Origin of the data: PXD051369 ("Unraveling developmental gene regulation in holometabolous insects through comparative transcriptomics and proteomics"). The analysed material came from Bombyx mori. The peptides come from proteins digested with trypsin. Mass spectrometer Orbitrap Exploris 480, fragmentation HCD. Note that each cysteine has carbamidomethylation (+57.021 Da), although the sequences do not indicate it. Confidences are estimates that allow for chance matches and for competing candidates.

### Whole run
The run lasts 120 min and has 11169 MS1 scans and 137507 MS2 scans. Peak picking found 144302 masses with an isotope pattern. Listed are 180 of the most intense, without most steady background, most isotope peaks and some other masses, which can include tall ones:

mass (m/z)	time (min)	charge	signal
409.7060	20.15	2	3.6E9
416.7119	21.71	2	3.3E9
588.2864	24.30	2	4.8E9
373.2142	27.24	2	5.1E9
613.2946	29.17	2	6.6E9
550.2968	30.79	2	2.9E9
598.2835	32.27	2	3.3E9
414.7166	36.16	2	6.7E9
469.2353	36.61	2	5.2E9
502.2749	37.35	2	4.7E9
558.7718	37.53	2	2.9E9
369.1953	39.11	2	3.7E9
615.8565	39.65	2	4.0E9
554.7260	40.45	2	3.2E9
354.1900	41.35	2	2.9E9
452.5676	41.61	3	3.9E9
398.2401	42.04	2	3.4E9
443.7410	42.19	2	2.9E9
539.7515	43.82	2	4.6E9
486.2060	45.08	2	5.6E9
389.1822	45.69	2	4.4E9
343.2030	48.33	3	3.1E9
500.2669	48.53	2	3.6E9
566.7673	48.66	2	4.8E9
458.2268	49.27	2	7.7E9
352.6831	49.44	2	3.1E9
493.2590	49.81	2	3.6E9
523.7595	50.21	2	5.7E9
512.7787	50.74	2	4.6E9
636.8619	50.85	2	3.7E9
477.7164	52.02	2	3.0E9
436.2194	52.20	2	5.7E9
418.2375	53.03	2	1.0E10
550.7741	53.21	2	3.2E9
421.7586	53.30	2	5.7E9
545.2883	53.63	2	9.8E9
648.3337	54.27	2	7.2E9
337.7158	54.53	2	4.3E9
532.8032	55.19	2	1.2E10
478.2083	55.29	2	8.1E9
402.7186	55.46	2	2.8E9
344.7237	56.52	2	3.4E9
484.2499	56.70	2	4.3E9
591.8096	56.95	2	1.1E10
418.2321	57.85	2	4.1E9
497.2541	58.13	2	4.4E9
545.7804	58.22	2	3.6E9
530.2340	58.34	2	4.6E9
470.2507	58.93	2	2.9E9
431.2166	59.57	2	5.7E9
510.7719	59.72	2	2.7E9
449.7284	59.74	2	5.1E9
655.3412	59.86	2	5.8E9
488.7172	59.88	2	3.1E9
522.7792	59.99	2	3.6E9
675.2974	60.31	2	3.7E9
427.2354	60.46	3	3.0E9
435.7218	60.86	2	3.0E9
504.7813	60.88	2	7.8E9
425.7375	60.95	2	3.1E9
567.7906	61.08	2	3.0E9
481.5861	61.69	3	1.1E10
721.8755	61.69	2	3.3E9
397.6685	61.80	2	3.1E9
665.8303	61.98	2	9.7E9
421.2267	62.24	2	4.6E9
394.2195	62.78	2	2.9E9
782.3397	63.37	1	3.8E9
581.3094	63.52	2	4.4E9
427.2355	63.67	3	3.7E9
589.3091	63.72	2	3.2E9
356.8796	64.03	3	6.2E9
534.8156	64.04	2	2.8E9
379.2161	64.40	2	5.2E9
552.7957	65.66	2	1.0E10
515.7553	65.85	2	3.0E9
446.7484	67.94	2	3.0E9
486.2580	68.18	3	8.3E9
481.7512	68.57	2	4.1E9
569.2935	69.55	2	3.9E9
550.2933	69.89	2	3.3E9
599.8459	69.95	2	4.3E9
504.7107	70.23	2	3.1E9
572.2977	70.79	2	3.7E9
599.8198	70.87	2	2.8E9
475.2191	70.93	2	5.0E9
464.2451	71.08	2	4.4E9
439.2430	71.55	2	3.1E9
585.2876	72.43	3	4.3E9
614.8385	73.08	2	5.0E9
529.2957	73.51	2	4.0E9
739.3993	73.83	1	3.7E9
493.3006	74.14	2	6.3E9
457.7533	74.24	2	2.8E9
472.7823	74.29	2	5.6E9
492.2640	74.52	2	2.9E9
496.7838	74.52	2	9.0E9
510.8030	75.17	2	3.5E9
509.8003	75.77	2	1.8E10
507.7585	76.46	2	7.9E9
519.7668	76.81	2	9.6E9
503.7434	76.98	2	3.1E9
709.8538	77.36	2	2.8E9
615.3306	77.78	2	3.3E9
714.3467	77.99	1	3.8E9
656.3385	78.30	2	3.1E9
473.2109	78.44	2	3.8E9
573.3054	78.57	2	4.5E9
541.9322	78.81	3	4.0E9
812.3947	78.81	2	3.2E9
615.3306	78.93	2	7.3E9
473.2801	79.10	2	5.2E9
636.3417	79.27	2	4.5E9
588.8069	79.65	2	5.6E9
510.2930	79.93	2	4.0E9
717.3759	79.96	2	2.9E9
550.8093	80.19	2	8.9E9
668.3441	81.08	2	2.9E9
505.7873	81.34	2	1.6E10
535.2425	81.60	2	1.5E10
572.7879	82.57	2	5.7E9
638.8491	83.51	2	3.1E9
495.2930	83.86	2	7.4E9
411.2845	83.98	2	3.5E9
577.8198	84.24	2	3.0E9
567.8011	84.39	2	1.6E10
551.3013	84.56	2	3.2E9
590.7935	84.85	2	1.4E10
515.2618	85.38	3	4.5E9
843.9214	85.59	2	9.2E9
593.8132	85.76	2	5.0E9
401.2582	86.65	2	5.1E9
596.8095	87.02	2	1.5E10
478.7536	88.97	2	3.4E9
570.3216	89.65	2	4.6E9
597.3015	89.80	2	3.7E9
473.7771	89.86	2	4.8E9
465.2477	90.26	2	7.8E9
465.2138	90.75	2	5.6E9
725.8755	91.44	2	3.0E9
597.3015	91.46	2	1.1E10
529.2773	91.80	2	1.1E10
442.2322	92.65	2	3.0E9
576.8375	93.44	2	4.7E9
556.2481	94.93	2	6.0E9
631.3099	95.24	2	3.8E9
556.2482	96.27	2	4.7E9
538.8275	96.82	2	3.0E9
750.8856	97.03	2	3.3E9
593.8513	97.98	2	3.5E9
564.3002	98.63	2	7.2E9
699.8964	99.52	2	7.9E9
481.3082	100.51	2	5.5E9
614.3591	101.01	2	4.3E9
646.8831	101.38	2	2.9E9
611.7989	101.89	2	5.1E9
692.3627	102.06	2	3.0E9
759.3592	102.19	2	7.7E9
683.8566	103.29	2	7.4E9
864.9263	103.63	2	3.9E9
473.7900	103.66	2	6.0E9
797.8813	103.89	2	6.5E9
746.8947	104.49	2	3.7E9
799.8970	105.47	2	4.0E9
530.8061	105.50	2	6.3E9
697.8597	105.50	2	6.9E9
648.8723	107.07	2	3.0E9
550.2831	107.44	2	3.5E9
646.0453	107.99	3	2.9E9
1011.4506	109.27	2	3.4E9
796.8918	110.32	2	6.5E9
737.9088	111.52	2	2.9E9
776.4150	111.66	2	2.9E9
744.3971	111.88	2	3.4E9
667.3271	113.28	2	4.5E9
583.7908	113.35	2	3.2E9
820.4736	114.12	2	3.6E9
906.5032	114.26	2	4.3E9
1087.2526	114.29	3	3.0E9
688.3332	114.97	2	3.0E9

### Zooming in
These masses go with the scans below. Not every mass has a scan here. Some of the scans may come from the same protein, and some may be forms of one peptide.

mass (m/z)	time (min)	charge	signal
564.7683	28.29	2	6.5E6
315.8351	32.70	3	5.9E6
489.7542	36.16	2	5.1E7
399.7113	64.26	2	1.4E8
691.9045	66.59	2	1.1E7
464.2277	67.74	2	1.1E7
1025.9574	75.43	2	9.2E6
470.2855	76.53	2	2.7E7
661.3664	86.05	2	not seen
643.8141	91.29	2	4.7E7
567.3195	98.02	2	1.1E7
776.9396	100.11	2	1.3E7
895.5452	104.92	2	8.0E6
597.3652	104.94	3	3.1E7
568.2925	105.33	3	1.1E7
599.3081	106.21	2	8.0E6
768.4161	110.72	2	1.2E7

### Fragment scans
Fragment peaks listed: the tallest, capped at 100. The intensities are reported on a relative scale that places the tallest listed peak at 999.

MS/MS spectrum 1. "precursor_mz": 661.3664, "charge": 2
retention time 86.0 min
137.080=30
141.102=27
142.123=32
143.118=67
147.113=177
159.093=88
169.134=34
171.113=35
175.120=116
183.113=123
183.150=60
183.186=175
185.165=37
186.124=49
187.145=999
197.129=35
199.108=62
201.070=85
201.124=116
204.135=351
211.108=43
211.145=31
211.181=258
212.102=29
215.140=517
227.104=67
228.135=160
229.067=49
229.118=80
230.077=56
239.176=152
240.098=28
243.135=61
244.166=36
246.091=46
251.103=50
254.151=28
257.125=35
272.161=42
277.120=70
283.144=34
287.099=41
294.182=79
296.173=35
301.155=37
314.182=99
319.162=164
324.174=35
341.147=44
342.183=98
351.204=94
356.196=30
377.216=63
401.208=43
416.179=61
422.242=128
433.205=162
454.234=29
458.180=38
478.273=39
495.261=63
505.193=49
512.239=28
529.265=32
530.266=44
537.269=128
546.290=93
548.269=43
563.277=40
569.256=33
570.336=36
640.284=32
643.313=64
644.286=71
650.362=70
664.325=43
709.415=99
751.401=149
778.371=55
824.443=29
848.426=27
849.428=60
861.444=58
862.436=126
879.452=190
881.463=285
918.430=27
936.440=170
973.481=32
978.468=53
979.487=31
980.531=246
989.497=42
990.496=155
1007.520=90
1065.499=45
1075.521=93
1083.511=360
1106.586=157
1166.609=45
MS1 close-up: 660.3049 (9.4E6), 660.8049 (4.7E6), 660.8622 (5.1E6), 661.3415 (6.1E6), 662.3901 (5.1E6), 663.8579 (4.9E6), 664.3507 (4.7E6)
Peak assignments: 147.113 (y1), 186.124 (y2-18), 187.145 (a2), 197.129 (b2-18), 201.124 (internal ID-28), 204.135 (y2), 215.140 (b2), 228.135 (internal VQ), 229.118 (internal ID), 257.125 (internal QQ), 351.204 (y3), 356.196 (internal VQQ), 401.208 (internal TIDA), 422.242 (y4), 495.261 (y9-18^2+), 537.269 (y5), 751.401 (y7), 861.444 (y8-18), 862.436 (y8-17), 879.452 (y8), 990.496 (y9-17), 1007.520 (y9), 1106.586 (y10)
What it could be:
#1 TIVQQTIDAFGK picked at isotope +1, 0.99

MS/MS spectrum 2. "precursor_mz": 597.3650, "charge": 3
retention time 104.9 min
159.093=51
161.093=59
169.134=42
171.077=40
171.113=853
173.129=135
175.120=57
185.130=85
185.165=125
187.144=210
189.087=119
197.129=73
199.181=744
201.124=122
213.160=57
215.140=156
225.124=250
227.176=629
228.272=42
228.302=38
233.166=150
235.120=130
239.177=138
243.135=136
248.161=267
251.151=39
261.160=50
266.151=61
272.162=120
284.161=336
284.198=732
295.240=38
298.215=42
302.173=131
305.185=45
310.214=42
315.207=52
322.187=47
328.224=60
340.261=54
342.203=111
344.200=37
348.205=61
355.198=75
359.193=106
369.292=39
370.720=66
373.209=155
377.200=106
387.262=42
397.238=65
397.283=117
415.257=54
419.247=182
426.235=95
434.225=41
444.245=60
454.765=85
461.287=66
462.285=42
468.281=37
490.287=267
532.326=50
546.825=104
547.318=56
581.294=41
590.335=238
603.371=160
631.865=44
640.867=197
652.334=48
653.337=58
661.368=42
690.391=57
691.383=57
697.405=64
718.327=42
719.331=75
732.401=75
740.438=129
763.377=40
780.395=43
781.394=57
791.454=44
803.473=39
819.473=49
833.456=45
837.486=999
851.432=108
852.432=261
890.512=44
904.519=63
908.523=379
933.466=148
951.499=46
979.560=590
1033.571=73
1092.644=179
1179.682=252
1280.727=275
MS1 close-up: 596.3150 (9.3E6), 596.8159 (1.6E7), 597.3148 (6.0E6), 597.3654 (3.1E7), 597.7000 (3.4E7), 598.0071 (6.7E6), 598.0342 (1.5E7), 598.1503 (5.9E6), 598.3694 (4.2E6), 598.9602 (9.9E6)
Peak assignments: 161.093 (internal TS-28), 171.077 (internal TS-18), 171.113 (b2), 173.129 (internal SL-28), 185.130 (internal LA), 185.165 (internal VI-28), 187.144 (internal IT-28), 189.087 (internal TS), 197.129 (internal IT-18), 199.181 (internal IL-28), 201.124 (internal SL), 213.160 (internal VI), 215.140 (internal IT), 225.124 (internal IE-18), 227.176 (internal IL), 235.120 (internal PH), 243.135 (internal IE), 248.161 (y2), 251.151 (internal HL), 272.162 (internal SLA), 284.161 (internal ITS-18), 284.198 (b3), 302.173 (internal ITS), 310.214 (internal LIT-18), 328.224 (internal LIT), 340.261 (internal ILI), 348.205 (internal PHL), 359.193 (y3-18), 370.720 (y6^2+), 373.209 (internal TSLA), 377.200 (y3), 397.283 (b4), 415.257 (internal LITS), 419.247 (y7^2+), 454.765 (y8^2+), 461.287 (internal PHLI), 490.287 (y4), 546.825 (y10^2+), 590.335 (y11^2+), 603.371 (y5), 631.865 (y12-18^2+), 640.867 (y12^2+), 691.383 (internal PHLIET), 697.405 (y13^2+), 740.438 (y6), 819.473 (y7-18), 837.486 (y7), 890.512 (y8-18), 908.523 (y8), 979.560 (y9), 1092.644 (y10), 1179.682 (y11), 1280.727 (y12)
What it could be:
#1 AVILITSLAAPHLIETK, 0.99

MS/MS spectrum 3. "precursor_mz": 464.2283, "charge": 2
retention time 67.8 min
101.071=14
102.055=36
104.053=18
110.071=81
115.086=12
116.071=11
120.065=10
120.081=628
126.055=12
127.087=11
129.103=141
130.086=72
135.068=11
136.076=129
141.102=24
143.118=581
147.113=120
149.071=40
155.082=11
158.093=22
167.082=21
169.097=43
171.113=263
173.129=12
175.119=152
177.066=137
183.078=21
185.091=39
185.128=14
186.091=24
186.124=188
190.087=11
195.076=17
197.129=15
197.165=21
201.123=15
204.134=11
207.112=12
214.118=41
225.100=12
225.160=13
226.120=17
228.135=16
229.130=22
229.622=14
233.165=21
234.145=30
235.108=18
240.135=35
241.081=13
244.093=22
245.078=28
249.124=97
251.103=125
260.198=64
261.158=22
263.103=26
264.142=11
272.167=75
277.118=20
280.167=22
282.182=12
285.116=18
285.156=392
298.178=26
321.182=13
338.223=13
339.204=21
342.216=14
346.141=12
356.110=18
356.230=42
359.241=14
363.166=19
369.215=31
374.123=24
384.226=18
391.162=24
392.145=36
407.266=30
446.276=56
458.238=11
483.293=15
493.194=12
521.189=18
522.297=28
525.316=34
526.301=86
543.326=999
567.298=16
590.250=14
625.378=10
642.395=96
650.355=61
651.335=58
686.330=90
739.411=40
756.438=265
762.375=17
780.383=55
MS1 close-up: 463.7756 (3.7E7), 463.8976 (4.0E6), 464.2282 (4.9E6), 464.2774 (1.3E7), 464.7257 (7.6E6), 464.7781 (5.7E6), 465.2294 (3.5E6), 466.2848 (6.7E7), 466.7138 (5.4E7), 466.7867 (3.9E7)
Peak assignments: 102.055 (imm. E), 120.081 (imm. F), 129.103 (y1-18), 130.086 (y1-17), 147.113 (y1), 249.124 (a2), 260.198 (y2), 277.118 (b2), 407.266 (y3), 493.194 (a4), 521.189 (b4), 522.297 (y4), 651.335 (y5), 762.375 (y6-18), 780.383 (y6)
What it could be:
#1 FEEDFIK, 0.99

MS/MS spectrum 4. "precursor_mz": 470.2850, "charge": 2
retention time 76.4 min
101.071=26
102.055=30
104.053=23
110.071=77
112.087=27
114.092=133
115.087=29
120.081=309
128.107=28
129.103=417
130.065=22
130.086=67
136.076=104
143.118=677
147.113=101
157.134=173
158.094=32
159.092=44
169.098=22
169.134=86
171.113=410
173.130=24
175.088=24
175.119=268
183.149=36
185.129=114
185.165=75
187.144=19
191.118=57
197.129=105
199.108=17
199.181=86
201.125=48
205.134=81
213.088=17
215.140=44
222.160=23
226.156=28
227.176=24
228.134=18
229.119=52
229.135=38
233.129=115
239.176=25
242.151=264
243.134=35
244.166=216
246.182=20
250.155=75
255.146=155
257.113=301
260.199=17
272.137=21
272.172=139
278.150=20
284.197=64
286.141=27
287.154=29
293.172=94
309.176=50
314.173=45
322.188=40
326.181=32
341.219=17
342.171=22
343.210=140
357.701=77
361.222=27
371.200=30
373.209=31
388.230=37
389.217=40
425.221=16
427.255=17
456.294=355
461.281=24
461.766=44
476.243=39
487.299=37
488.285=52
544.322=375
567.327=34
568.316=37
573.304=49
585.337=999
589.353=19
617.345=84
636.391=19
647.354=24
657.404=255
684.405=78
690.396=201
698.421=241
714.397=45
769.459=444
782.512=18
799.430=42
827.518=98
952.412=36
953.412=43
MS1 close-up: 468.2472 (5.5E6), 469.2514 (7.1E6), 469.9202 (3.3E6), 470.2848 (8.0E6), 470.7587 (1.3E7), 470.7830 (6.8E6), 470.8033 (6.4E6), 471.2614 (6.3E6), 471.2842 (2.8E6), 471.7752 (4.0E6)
Peak assignments: 102.055 (imm. E), 112.087 (imm. R-17), 143.118 (a2), 157.134 (internal IA-28), 158.094 (y1-17), 169.098 (internal AP), 171.113 (b2), 175.119 (y1), 185.129 (internal IA), 215.140 (internal LE-28), 242.151 (b3), 243.134 (internal LE), 255.146 (y2-17), 272.172 (y2), 293.172 (y5^2+), 314.173 (internal ALE), 326.181 (y3-17), 343.210 (y3), 427.255 (internal IALE), 456.294 (y4), 461.281 (p-18^2+), 567.327 (y5-18), 585.337 (y5), 698.421 (y6), 769.459 (y7)
What it could be:
#1 GIALELAPR, 0.99

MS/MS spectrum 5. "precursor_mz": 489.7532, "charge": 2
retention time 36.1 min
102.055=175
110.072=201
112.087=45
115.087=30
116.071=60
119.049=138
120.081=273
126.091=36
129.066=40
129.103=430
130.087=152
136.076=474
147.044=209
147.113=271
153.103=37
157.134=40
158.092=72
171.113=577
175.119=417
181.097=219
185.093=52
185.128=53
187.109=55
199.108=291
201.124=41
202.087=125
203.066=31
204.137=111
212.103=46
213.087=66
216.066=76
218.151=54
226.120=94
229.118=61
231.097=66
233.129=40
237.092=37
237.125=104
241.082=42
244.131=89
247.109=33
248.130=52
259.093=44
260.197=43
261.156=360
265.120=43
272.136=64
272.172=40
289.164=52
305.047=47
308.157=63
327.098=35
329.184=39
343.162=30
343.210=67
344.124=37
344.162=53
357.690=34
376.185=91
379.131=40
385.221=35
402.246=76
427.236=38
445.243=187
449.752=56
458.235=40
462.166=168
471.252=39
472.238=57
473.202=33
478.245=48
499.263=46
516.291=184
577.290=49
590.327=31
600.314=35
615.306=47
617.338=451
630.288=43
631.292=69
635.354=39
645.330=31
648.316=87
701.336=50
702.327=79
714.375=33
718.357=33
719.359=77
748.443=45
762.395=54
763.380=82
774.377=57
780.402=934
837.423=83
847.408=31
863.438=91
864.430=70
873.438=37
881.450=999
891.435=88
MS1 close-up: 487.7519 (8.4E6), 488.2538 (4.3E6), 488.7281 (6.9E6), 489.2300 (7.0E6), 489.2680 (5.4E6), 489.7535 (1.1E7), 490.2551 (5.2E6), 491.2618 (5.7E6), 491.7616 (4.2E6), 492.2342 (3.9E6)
Peak assignments: no ion series assigned
What it could be: no confident match

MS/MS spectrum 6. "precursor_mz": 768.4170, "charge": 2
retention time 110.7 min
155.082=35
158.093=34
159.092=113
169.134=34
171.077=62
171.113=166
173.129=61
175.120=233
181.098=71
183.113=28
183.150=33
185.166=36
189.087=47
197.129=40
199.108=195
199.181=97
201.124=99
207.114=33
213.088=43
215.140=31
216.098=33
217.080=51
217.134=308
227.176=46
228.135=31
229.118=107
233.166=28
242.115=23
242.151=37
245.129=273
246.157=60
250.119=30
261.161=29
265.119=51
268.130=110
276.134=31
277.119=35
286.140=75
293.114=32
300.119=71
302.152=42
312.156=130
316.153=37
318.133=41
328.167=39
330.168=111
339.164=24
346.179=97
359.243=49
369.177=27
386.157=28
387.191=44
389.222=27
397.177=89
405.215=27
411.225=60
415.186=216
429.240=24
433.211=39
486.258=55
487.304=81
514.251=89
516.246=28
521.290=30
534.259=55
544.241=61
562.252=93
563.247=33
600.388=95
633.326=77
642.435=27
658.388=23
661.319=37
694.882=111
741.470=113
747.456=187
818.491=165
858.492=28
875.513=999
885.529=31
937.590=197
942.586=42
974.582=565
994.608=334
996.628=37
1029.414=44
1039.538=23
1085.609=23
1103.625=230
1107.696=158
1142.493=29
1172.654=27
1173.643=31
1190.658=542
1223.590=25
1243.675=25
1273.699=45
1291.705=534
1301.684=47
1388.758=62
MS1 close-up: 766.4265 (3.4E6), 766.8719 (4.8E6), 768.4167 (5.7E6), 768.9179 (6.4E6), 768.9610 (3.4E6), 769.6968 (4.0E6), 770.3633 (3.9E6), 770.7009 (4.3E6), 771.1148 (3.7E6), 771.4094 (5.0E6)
Peak assignments: 158.093 (y1-17), 171.077 (internal TS-18), 171.113 (internal PT-28), 175.120 (y1), 181.098 (internal PT-18), 189.087 (internal TS), 199.108 (internal PT), 217.134 (a2), 228.135 (internal VGA), 233.166 (internal FL-28), 242.151 (internal LQ), 245.129 (b2), 246.157 (y2), 261.161 (internal FL), 268.130 (internal PTS-18), 276.134 (internal GAF), 286.140 (internal PTS), 300.119 (internal TSE-18), 316.153 (internal SEV), 318.133 (internal TSE), 328.167 (b3-18), 346.179 (b3), 359.243 (y3), 389.222 (internal FLQ), 405.215 (a4), 415.186 (internal PTSE), 433.211 (b4), 487.304 (y4), 514.251 (internal PTSEV), 534.259 (a5), 544.241 (b5-18), 562.252 (b5), 600.388 (y5), 633.326 (a6), 661.319 (b6), 694.882 (y13^2+), 747.456 (y6), 818.491 (y7), 858.492 (y8-17), 875.513 (y8), 974.582 (y9), 1085.609 (y10-18), 1103.625 (y10), 1172.654 (y11-18), 1173.643 (y11-17), 1190.658 (y11), 1273.699 (y12-18), 1291.705 (y12), 1388.758 (y13)
What it could be:
#1 FPTSEVGAFLQLAR, 0.99
Probably mixed in: VETVLGPVPISVLGR [z=2] - 229.118 (b2), 330.168 (b3), 429.240 (b4), 741.470 (y7), 937.590 (y9), 994.608 (y10), 1107.696 (y11)

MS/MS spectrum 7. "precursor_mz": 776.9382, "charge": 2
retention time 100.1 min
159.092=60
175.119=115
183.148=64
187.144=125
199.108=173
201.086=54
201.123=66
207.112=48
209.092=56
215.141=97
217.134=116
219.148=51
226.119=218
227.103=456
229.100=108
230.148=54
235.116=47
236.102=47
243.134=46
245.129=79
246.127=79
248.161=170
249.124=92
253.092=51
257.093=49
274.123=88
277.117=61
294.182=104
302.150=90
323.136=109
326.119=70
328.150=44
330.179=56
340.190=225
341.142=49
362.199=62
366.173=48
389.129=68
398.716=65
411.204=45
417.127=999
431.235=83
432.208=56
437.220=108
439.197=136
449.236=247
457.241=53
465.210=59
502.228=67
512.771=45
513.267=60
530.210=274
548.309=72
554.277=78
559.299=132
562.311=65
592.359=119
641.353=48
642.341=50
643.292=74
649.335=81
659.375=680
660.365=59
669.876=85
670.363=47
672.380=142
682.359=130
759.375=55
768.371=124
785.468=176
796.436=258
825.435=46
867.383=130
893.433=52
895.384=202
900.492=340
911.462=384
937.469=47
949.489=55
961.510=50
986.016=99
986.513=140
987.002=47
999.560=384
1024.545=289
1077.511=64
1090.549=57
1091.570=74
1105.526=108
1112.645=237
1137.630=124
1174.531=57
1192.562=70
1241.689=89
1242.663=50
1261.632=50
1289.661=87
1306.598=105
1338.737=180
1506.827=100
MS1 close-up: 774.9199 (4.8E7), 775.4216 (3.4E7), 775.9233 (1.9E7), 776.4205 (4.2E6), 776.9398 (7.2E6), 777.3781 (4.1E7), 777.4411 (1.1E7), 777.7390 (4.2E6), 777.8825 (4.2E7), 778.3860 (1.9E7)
Peak assignments: 175.119 (y1), 187.144 (a2), 215.141 (b2), 294.182 (b3-18), 431.235 (y3), 548.309 (y9-17^2+), 559.299 (y4), 669.876 (y11^2+), 672.380 (y5), 785.468 (y6), 900.492 (y7), 999.560 (y8), 1112.645 (y9), 1241.689 (y10), 1338.737 (y11)
What it could be:
#1 ITPEIVDLIQQQR, 0.99

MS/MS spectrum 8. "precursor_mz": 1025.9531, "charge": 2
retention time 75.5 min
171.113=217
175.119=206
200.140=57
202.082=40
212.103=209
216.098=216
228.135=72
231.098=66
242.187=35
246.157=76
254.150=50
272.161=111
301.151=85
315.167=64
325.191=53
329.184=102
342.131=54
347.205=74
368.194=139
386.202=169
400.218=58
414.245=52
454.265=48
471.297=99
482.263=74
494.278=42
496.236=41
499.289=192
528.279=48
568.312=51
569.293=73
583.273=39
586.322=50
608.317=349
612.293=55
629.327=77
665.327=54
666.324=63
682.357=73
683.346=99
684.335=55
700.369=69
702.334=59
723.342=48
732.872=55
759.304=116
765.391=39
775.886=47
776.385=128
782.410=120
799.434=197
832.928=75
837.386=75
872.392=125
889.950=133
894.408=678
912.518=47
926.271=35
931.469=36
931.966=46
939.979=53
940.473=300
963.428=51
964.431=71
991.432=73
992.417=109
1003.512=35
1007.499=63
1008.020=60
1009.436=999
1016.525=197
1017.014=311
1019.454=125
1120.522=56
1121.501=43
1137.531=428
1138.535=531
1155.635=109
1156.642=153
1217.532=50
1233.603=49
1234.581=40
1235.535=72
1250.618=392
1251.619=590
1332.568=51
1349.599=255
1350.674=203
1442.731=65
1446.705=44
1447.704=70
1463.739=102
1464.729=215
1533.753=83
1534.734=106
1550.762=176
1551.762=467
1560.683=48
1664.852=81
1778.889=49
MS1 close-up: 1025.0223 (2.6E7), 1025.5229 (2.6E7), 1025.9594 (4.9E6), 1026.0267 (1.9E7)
Peak assignments: 231.098 (y2-18), 702.334 (y6), 759.304 (b6), 837.386 (b14^2+), 872.392 (b7), 1019.454 (b8), 1217.532 (b10-18), 1235.535 (b10), 1332.568 (b11-17), 1349.599 (b11), 1560.683 (b13)
What it could be:
#1 TYNDHQLFSENPNIEET, 0.80
#2 anything else, 0.20

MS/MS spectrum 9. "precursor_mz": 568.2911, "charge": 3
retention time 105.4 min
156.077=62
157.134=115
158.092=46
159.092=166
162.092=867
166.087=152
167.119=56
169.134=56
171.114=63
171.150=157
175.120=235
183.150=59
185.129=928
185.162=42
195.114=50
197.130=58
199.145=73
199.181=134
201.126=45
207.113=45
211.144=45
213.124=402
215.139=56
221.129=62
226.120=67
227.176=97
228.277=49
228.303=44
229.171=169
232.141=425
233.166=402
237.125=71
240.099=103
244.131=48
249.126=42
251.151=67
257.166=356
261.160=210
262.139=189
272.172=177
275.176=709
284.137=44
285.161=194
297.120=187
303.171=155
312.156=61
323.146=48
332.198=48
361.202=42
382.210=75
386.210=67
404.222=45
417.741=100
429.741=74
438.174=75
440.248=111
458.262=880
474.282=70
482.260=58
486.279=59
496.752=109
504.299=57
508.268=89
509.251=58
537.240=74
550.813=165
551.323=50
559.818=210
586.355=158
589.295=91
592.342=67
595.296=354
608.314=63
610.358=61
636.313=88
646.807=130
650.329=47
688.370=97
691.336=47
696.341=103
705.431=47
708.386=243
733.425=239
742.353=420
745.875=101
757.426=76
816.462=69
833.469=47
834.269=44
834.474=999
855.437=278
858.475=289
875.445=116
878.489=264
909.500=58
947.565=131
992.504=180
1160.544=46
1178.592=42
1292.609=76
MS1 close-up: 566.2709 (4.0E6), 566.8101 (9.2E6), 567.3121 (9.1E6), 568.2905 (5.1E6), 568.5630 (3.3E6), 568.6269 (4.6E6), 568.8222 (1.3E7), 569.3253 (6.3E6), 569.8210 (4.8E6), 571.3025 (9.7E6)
Peak assignments: no ion series assigned
What it could be: no reliable match

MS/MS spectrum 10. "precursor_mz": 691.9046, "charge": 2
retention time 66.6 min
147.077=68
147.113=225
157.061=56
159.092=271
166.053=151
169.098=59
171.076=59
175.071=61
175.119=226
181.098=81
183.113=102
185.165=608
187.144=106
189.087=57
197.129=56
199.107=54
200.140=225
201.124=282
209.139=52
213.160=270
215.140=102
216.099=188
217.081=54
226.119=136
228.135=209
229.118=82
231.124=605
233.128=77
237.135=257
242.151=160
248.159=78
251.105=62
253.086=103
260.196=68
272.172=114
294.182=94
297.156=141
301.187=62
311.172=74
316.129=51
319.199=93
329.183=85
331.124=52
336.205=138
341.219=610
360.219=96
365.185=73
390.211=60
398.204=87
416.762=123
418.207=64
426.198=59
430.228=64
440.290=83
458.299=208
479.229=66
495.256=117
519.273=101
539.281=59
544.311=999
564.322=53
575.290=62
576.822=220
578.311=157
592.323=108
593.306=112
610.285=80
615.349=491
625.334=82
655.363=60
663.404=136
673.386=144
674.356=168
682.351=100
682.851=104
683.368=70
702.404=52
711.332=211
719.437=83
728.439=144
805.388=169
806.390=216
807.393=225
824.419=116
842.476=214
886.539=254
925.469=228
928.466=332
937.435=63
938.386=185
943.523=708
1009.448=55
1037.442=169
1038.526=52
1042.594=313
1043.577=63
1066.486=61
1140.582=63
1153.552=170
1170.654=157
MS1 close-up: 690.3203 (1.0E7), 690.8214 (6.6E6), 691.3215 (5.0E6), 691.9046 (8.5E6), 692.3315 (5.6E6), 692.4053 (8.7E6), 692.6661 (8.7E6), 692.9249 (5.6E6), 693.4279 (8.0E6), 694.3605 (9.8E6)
Peak assignments: 147.113 (y1), 185.165 (a2), 213.160 (b2), 248.159 (y2), 297.156 (internal APQ), 301.187 (y3-18), 311.172 (internal QVT-18), 319.199 (y3), 329.183 (internal QVT), 341.219 (b3), 398.204 (internal PQAT), 430.228 (y4-17), 440.290 (b4), 544.311 (y5), 576.822 (y11-18^2+), 615.349 (y6), 728.439 (y7), 842.476 (y8), 943.523 (y9), 1042.594 (y10), 1170.654 (y11)
What it could be:
#1 VIQVTNIAPQATK, 0.99

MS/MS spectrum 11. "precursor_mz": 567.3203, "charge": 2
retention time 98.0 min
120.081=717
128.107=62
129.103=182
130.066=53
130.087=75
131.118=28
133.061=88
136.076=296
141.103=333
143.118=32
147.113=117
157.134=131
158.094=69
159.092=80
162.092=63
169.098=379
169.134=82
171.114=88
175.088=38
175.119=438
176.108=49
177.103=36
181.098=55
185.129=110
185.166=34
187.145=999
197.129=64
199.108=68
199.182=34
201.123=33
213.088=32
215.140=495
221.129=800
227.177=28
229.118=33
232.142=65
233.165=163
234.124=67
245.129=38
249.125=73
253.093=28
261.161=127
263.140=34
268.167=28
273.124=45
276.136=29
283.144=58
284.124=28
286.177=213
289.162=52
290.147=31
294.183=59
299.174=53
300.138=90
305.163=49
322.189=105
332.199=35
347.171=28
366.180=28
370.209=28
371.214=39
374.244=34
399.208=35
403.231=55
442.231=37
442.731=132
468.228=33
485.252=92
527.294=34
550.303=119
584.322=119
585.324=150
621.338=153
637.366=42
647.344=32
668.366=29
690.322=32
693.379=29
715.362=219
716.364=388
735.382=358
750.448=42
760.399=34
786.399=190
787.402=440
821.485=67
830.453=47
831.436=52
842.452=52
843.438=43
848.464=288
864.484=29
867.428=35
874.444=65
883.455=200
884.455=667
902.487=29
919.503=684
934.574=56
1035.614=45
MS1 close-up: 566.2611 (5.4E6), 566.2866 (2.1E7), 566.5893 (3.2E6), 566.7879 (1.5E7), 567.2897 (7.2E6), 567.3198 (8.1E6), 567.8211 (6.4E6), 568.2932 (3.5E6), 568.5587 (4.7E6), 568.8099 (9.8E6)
Peak assignments: 120.081 (imm. F), 158.094 (y1-17), 175.119 (y1), 187.145 (a2), 197.129 (b2-18), 215.140 (b2), 268.167 (b3-18), 273.124 (y2-17), 286.177 (b3), 290.147 (y2), 299.174 (internal ALN), 332.199 (internal AFL), 370.209 (internal ALNA), 403.231 (y3), 550.303 (y4), 621.338 (y5), 735.382 (y6), 830.453 (y7-18), 831.436 (y7-17), 848.464 (y7), 919.503 (y8)
What it could be:
#1 TLALNAFLDR, 0.99
Probably mixed in: TFPAMVYFR [z=2] - 249.125 (b2), 322.189 (y2), 485.252 (y3), 584.322 (y4), 715.362 (y5), 786.399 (y6), 883.455 (y7)

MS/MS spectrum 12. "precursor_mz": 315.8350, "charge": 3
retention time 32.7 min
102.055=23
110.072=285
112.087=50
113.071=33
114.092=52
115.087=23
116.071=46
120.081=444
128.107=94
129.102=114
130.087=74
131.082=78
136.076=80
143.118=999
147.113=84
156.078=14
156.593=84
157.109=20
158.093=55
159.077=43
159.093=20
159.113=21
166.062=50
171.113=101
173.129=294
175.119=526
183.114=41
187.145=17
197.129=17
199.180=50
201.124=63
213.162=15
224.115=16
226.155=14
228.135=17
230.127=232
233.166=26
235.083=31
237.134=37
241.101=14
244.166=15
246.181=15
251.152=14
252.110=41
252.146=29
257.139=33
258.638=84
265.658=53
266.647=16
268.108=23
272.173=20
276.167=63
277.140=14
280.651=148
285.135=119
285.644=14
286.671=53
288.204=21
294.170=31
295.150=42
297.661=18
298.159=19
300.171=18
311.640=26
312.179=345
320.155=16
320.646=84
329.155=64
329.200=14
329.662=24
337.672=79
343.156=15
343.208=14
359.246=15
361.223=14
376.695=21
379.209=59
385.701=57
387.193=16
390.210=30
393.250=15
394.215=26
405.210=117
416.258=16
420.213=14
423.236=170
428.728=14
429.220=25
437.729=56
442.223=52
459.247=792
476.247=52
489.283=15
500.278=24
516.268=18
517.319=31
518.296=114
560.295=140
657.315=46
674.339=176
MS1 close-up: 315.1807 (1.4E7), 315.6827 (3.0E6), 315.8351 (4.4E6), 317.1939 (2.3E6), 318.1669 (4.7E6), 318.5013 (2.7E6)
Peak assignments: 110.072 (imm. H), 112.087 (imm. R-17), 120.081 (imm. F), 131.082 (a2), 157.109 (y1-18), 158.093 (y1-17), 159.077 (b2), 175.119 (y1), 244.166 (a3), 276.167 (y2), 280.651 (y4^2+), 329.155 (y5-17^2+), 337.672 (y5^2+), 385.701 (y6-17^2+), 394.215 (y6^2+), 423.236 (y3), 428.728 (y7-18^2+), 429.220 (y7-17^2+), 437.729 (y7^2+), 560.295 (y4), 657.315 (y5-17), 674.339 (y5)
What it could be:
#1 ASLNHFTR, 0.99

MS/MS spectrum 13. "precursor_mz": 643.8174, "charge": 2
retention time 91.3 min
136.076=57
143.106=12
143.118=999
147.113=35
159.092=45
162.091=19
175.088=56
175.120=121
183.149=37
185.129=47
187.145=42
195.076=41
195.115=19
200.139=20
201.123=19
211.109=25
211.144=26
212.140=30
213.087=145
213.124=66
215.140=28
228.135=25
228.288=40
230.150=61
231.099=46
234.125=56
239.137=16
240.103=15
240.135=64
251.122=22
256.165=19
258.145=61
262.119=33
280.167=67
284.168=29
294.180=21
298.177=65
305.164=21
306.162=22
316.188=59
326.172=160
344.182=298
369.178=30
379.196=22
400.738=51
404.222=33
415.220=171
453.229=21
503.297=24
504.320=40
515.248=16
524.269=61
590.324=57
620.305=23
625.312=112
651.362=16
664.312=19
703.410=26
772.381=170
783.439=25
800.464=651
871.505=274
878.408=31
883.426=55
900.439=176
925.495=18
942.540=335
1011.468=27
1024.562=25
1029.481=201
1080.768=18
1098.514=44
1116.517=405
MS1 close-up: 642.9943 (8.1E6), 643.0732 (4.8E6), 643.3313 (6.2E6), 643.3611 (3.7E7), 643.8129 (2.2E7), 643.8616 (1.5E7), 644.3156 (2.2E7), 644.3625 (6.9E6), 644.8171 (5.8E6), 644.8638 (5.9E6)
Peak assignments: 147.113 (y1), 201.123 (b2), 230.150 (a3), 240.135 (b3-18), 258.145 (b3), 369.178 (b4-17), 515.248 (b5), 625.312 (y5), 772.381 (y6), 883.426 (y7-18), 1011.468 (y8-18), 1029.481 (y8)
What it could be:
#1 ISGQEFFTETK, 0.60
#2 anything else, 0.40

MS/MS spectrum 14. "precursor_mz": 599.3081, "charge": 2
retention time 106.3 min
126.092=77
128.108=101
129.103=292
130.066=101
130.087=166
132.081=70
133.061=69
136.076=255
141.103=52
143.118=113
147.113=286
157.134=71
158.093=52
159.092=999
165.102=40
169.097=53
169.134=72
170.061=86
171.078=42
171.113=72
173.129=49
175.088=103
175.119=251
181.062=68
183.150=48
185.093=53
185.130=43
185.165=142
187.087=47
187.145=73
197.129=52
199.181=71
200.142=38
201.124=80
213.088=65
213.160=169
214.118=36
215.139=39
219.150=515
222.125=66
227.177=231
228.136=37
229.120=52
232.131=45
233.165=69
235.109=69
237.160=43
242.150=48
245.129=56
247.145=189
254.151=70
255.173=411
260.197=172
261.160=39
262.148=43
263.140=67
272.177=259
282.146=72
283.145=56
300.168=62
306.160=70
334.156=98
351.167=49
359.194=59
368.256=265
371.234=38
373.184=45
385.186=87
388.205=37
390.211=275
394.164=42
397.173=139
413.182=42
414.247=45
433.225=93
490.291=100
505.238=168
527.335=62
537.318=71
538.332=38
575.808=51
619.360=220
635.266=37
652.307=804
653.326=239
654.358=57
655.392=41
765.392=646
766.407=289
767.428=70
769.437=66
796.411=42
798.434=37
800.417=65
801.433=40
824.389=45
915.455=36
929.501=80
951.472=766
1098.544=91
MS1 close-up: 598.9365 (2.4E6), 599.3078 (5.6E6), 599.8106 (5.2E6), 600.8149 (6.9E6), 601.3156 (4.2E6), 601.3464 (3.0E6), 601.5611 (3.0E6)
Peak assignments: 158.093 (y1-17), 159.092 (imm. W), 175.119 (y1), 219.150 (a2), 245.129 (y2-17), 247.145 (b2), 373.184 (y3-17), 390.211 (y3), 433.225 (b3), 505.238 (y4), 652.307 (y5), 765.392 (y6), 951.472 (y7), 1098.544 (y8)
What it could be:
#1 VFWIFDQSR, 0.99

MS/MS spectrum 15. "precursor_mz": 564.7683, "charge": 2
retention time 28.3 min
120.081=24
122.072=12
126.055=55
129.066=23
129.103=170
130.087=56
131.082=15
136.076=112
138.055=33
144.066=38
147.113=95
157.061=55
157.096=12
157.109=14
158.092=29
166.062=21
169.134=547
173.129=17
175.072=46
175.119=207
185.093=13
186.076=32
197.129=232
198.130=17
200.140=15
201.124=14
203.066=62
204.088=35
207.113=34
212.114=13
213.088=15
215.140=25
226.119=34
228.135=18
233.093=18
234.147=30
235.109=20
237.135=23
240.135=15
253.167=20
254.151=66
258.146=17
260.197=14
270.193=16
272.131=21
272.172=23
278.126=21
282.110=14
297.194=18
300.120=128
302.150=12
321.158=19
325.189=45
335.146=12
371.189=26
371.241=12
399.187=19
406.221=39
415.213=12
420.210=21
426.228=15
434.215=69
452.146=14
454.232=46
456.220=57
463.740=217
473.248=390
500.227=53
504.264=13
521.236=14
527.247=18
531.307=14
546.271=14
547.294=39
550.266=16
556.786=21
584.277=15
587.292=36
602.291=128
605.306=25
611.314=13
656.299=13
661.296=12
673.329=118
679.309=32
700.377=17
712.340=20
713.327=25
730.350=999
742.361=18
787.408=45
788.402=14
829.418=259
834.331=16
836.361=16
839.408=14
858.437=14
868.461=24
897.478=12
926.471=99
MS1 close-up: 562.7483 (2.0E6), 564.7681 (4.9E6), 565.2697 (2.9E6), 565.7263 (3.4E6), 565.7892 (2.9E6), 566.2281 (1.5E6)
Peak assignments: 129.066 (internal GA), 129.103 (internal VG-28), 157.096 (internal VG), 157.109 (y1-18), 158.092 (y1-17), 169.134 (internal PV-28), 175.072 (a2), 175.119 (y1), 185.093 (internal PS), 197.129 (internal PV), 198.130 (internal PV iso1), 203.066 (b2), 213.088 (internal DP), 228.135 (internal VGA), 254.151 (internal PVG), 282.110 (b3-18), 300.120 (b3), 325.189 (internal PVGA), 399.187 (b4), 415.213 (y8^2+), 454.232 (internal PVGAE), 456.220 (y4-17), 463.740 (y9^2+), 473.248 (y4), 527.247 (b6), 584.277 (y5-18), 602.291 (y5), 673.329 (y6), 712.340 (y7-18), 713.327 (y7-17), 730.350 (y7), 829.418 (y8), 926.471 (y9)
What it could be:
#1 SDPVGAEPSNR, 0.99

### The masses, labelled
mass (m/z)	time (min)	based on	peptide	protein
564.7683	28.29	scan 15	SDPVGAEPSNR	Transmembrane protein 53 (A0A8R2AN80)
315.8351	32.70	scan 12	ASLNHFTR	Ketoreductase domain-containing protein (A0A8R2GDF4)
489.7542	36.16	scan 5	unassigned	-
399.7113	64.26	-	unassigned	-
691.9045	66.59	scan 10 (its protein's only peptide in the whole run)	VIQVTNIAPQATK	RRM domain-containing protein (A0A8R1WLR6) (rests on one peptide)
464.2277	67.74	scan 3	FEEDFIK	pantothenate kinase (A0A8R2M995)
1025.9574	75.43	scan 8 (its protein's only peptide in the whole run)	TYNDHQLFSENPNIEET (uncertain)	Heme transporter hrg1-A (A0A8R2M323), if the peptide is right (rests on one peptide)
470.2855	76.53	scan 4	GIALELAPR	Ketoreductase domain-containing protein (A0A8R2GDF4)
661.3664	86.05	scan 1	TIVQQTIDAFGK picked at isotope +1	Ketoreductase domain-containing protein (A0A8R2GDF4)
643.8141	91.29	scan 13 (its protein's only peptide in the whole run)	ISGQEFFTETK (uncertain)	Ankyrin-2 (A0A8R2R696), if the peptide is right (rests on one peptide)
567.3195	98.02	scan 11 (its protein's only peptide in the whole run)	TLALNAFLDR	PX domain-containing protein (A0A8R2M688) (rests on one peptide)
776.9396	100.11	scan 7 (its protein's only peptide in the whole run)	ITPEIVDLIQQQR	ELMO domain-containing protein (A0A8R1WLX0) (rests on one peptide)
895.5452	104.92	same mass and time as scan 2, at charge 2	AVILITSLAAPHLIETK	Ketoreductase domain-containing protein (A0A8R2GDF4)
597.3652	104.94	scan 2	AVILITSLAAPHLIETK	Ketoreductase domain-containing protein (A0A8R2GDF4)
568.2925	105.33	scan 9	unassigned	-
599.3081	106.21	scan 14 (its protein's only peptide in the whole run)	VFWIFDQSR	T-cell immunomodulatory protein TIP C2 domain-containing protein (A0A8R1WLS0) (rests on one peptide)
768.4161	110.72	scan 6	FPTSEVGAFLQLAR	pantothenate kinase (A0A8R2M995)

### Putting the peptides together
- Scans 1, 2, 4 and 12: 4 peptides of Ketoreductase domain-containing protein (A0A8R2GDF4). These scans cover residues 71-82, 117-133 and 160-176 of its 250 residues.
- Scans 3 and 6: 2 peptides of pantothenate kinase (A0A8R2M995). These scans cover residues 161-174 and 195-201 of its 477 residues.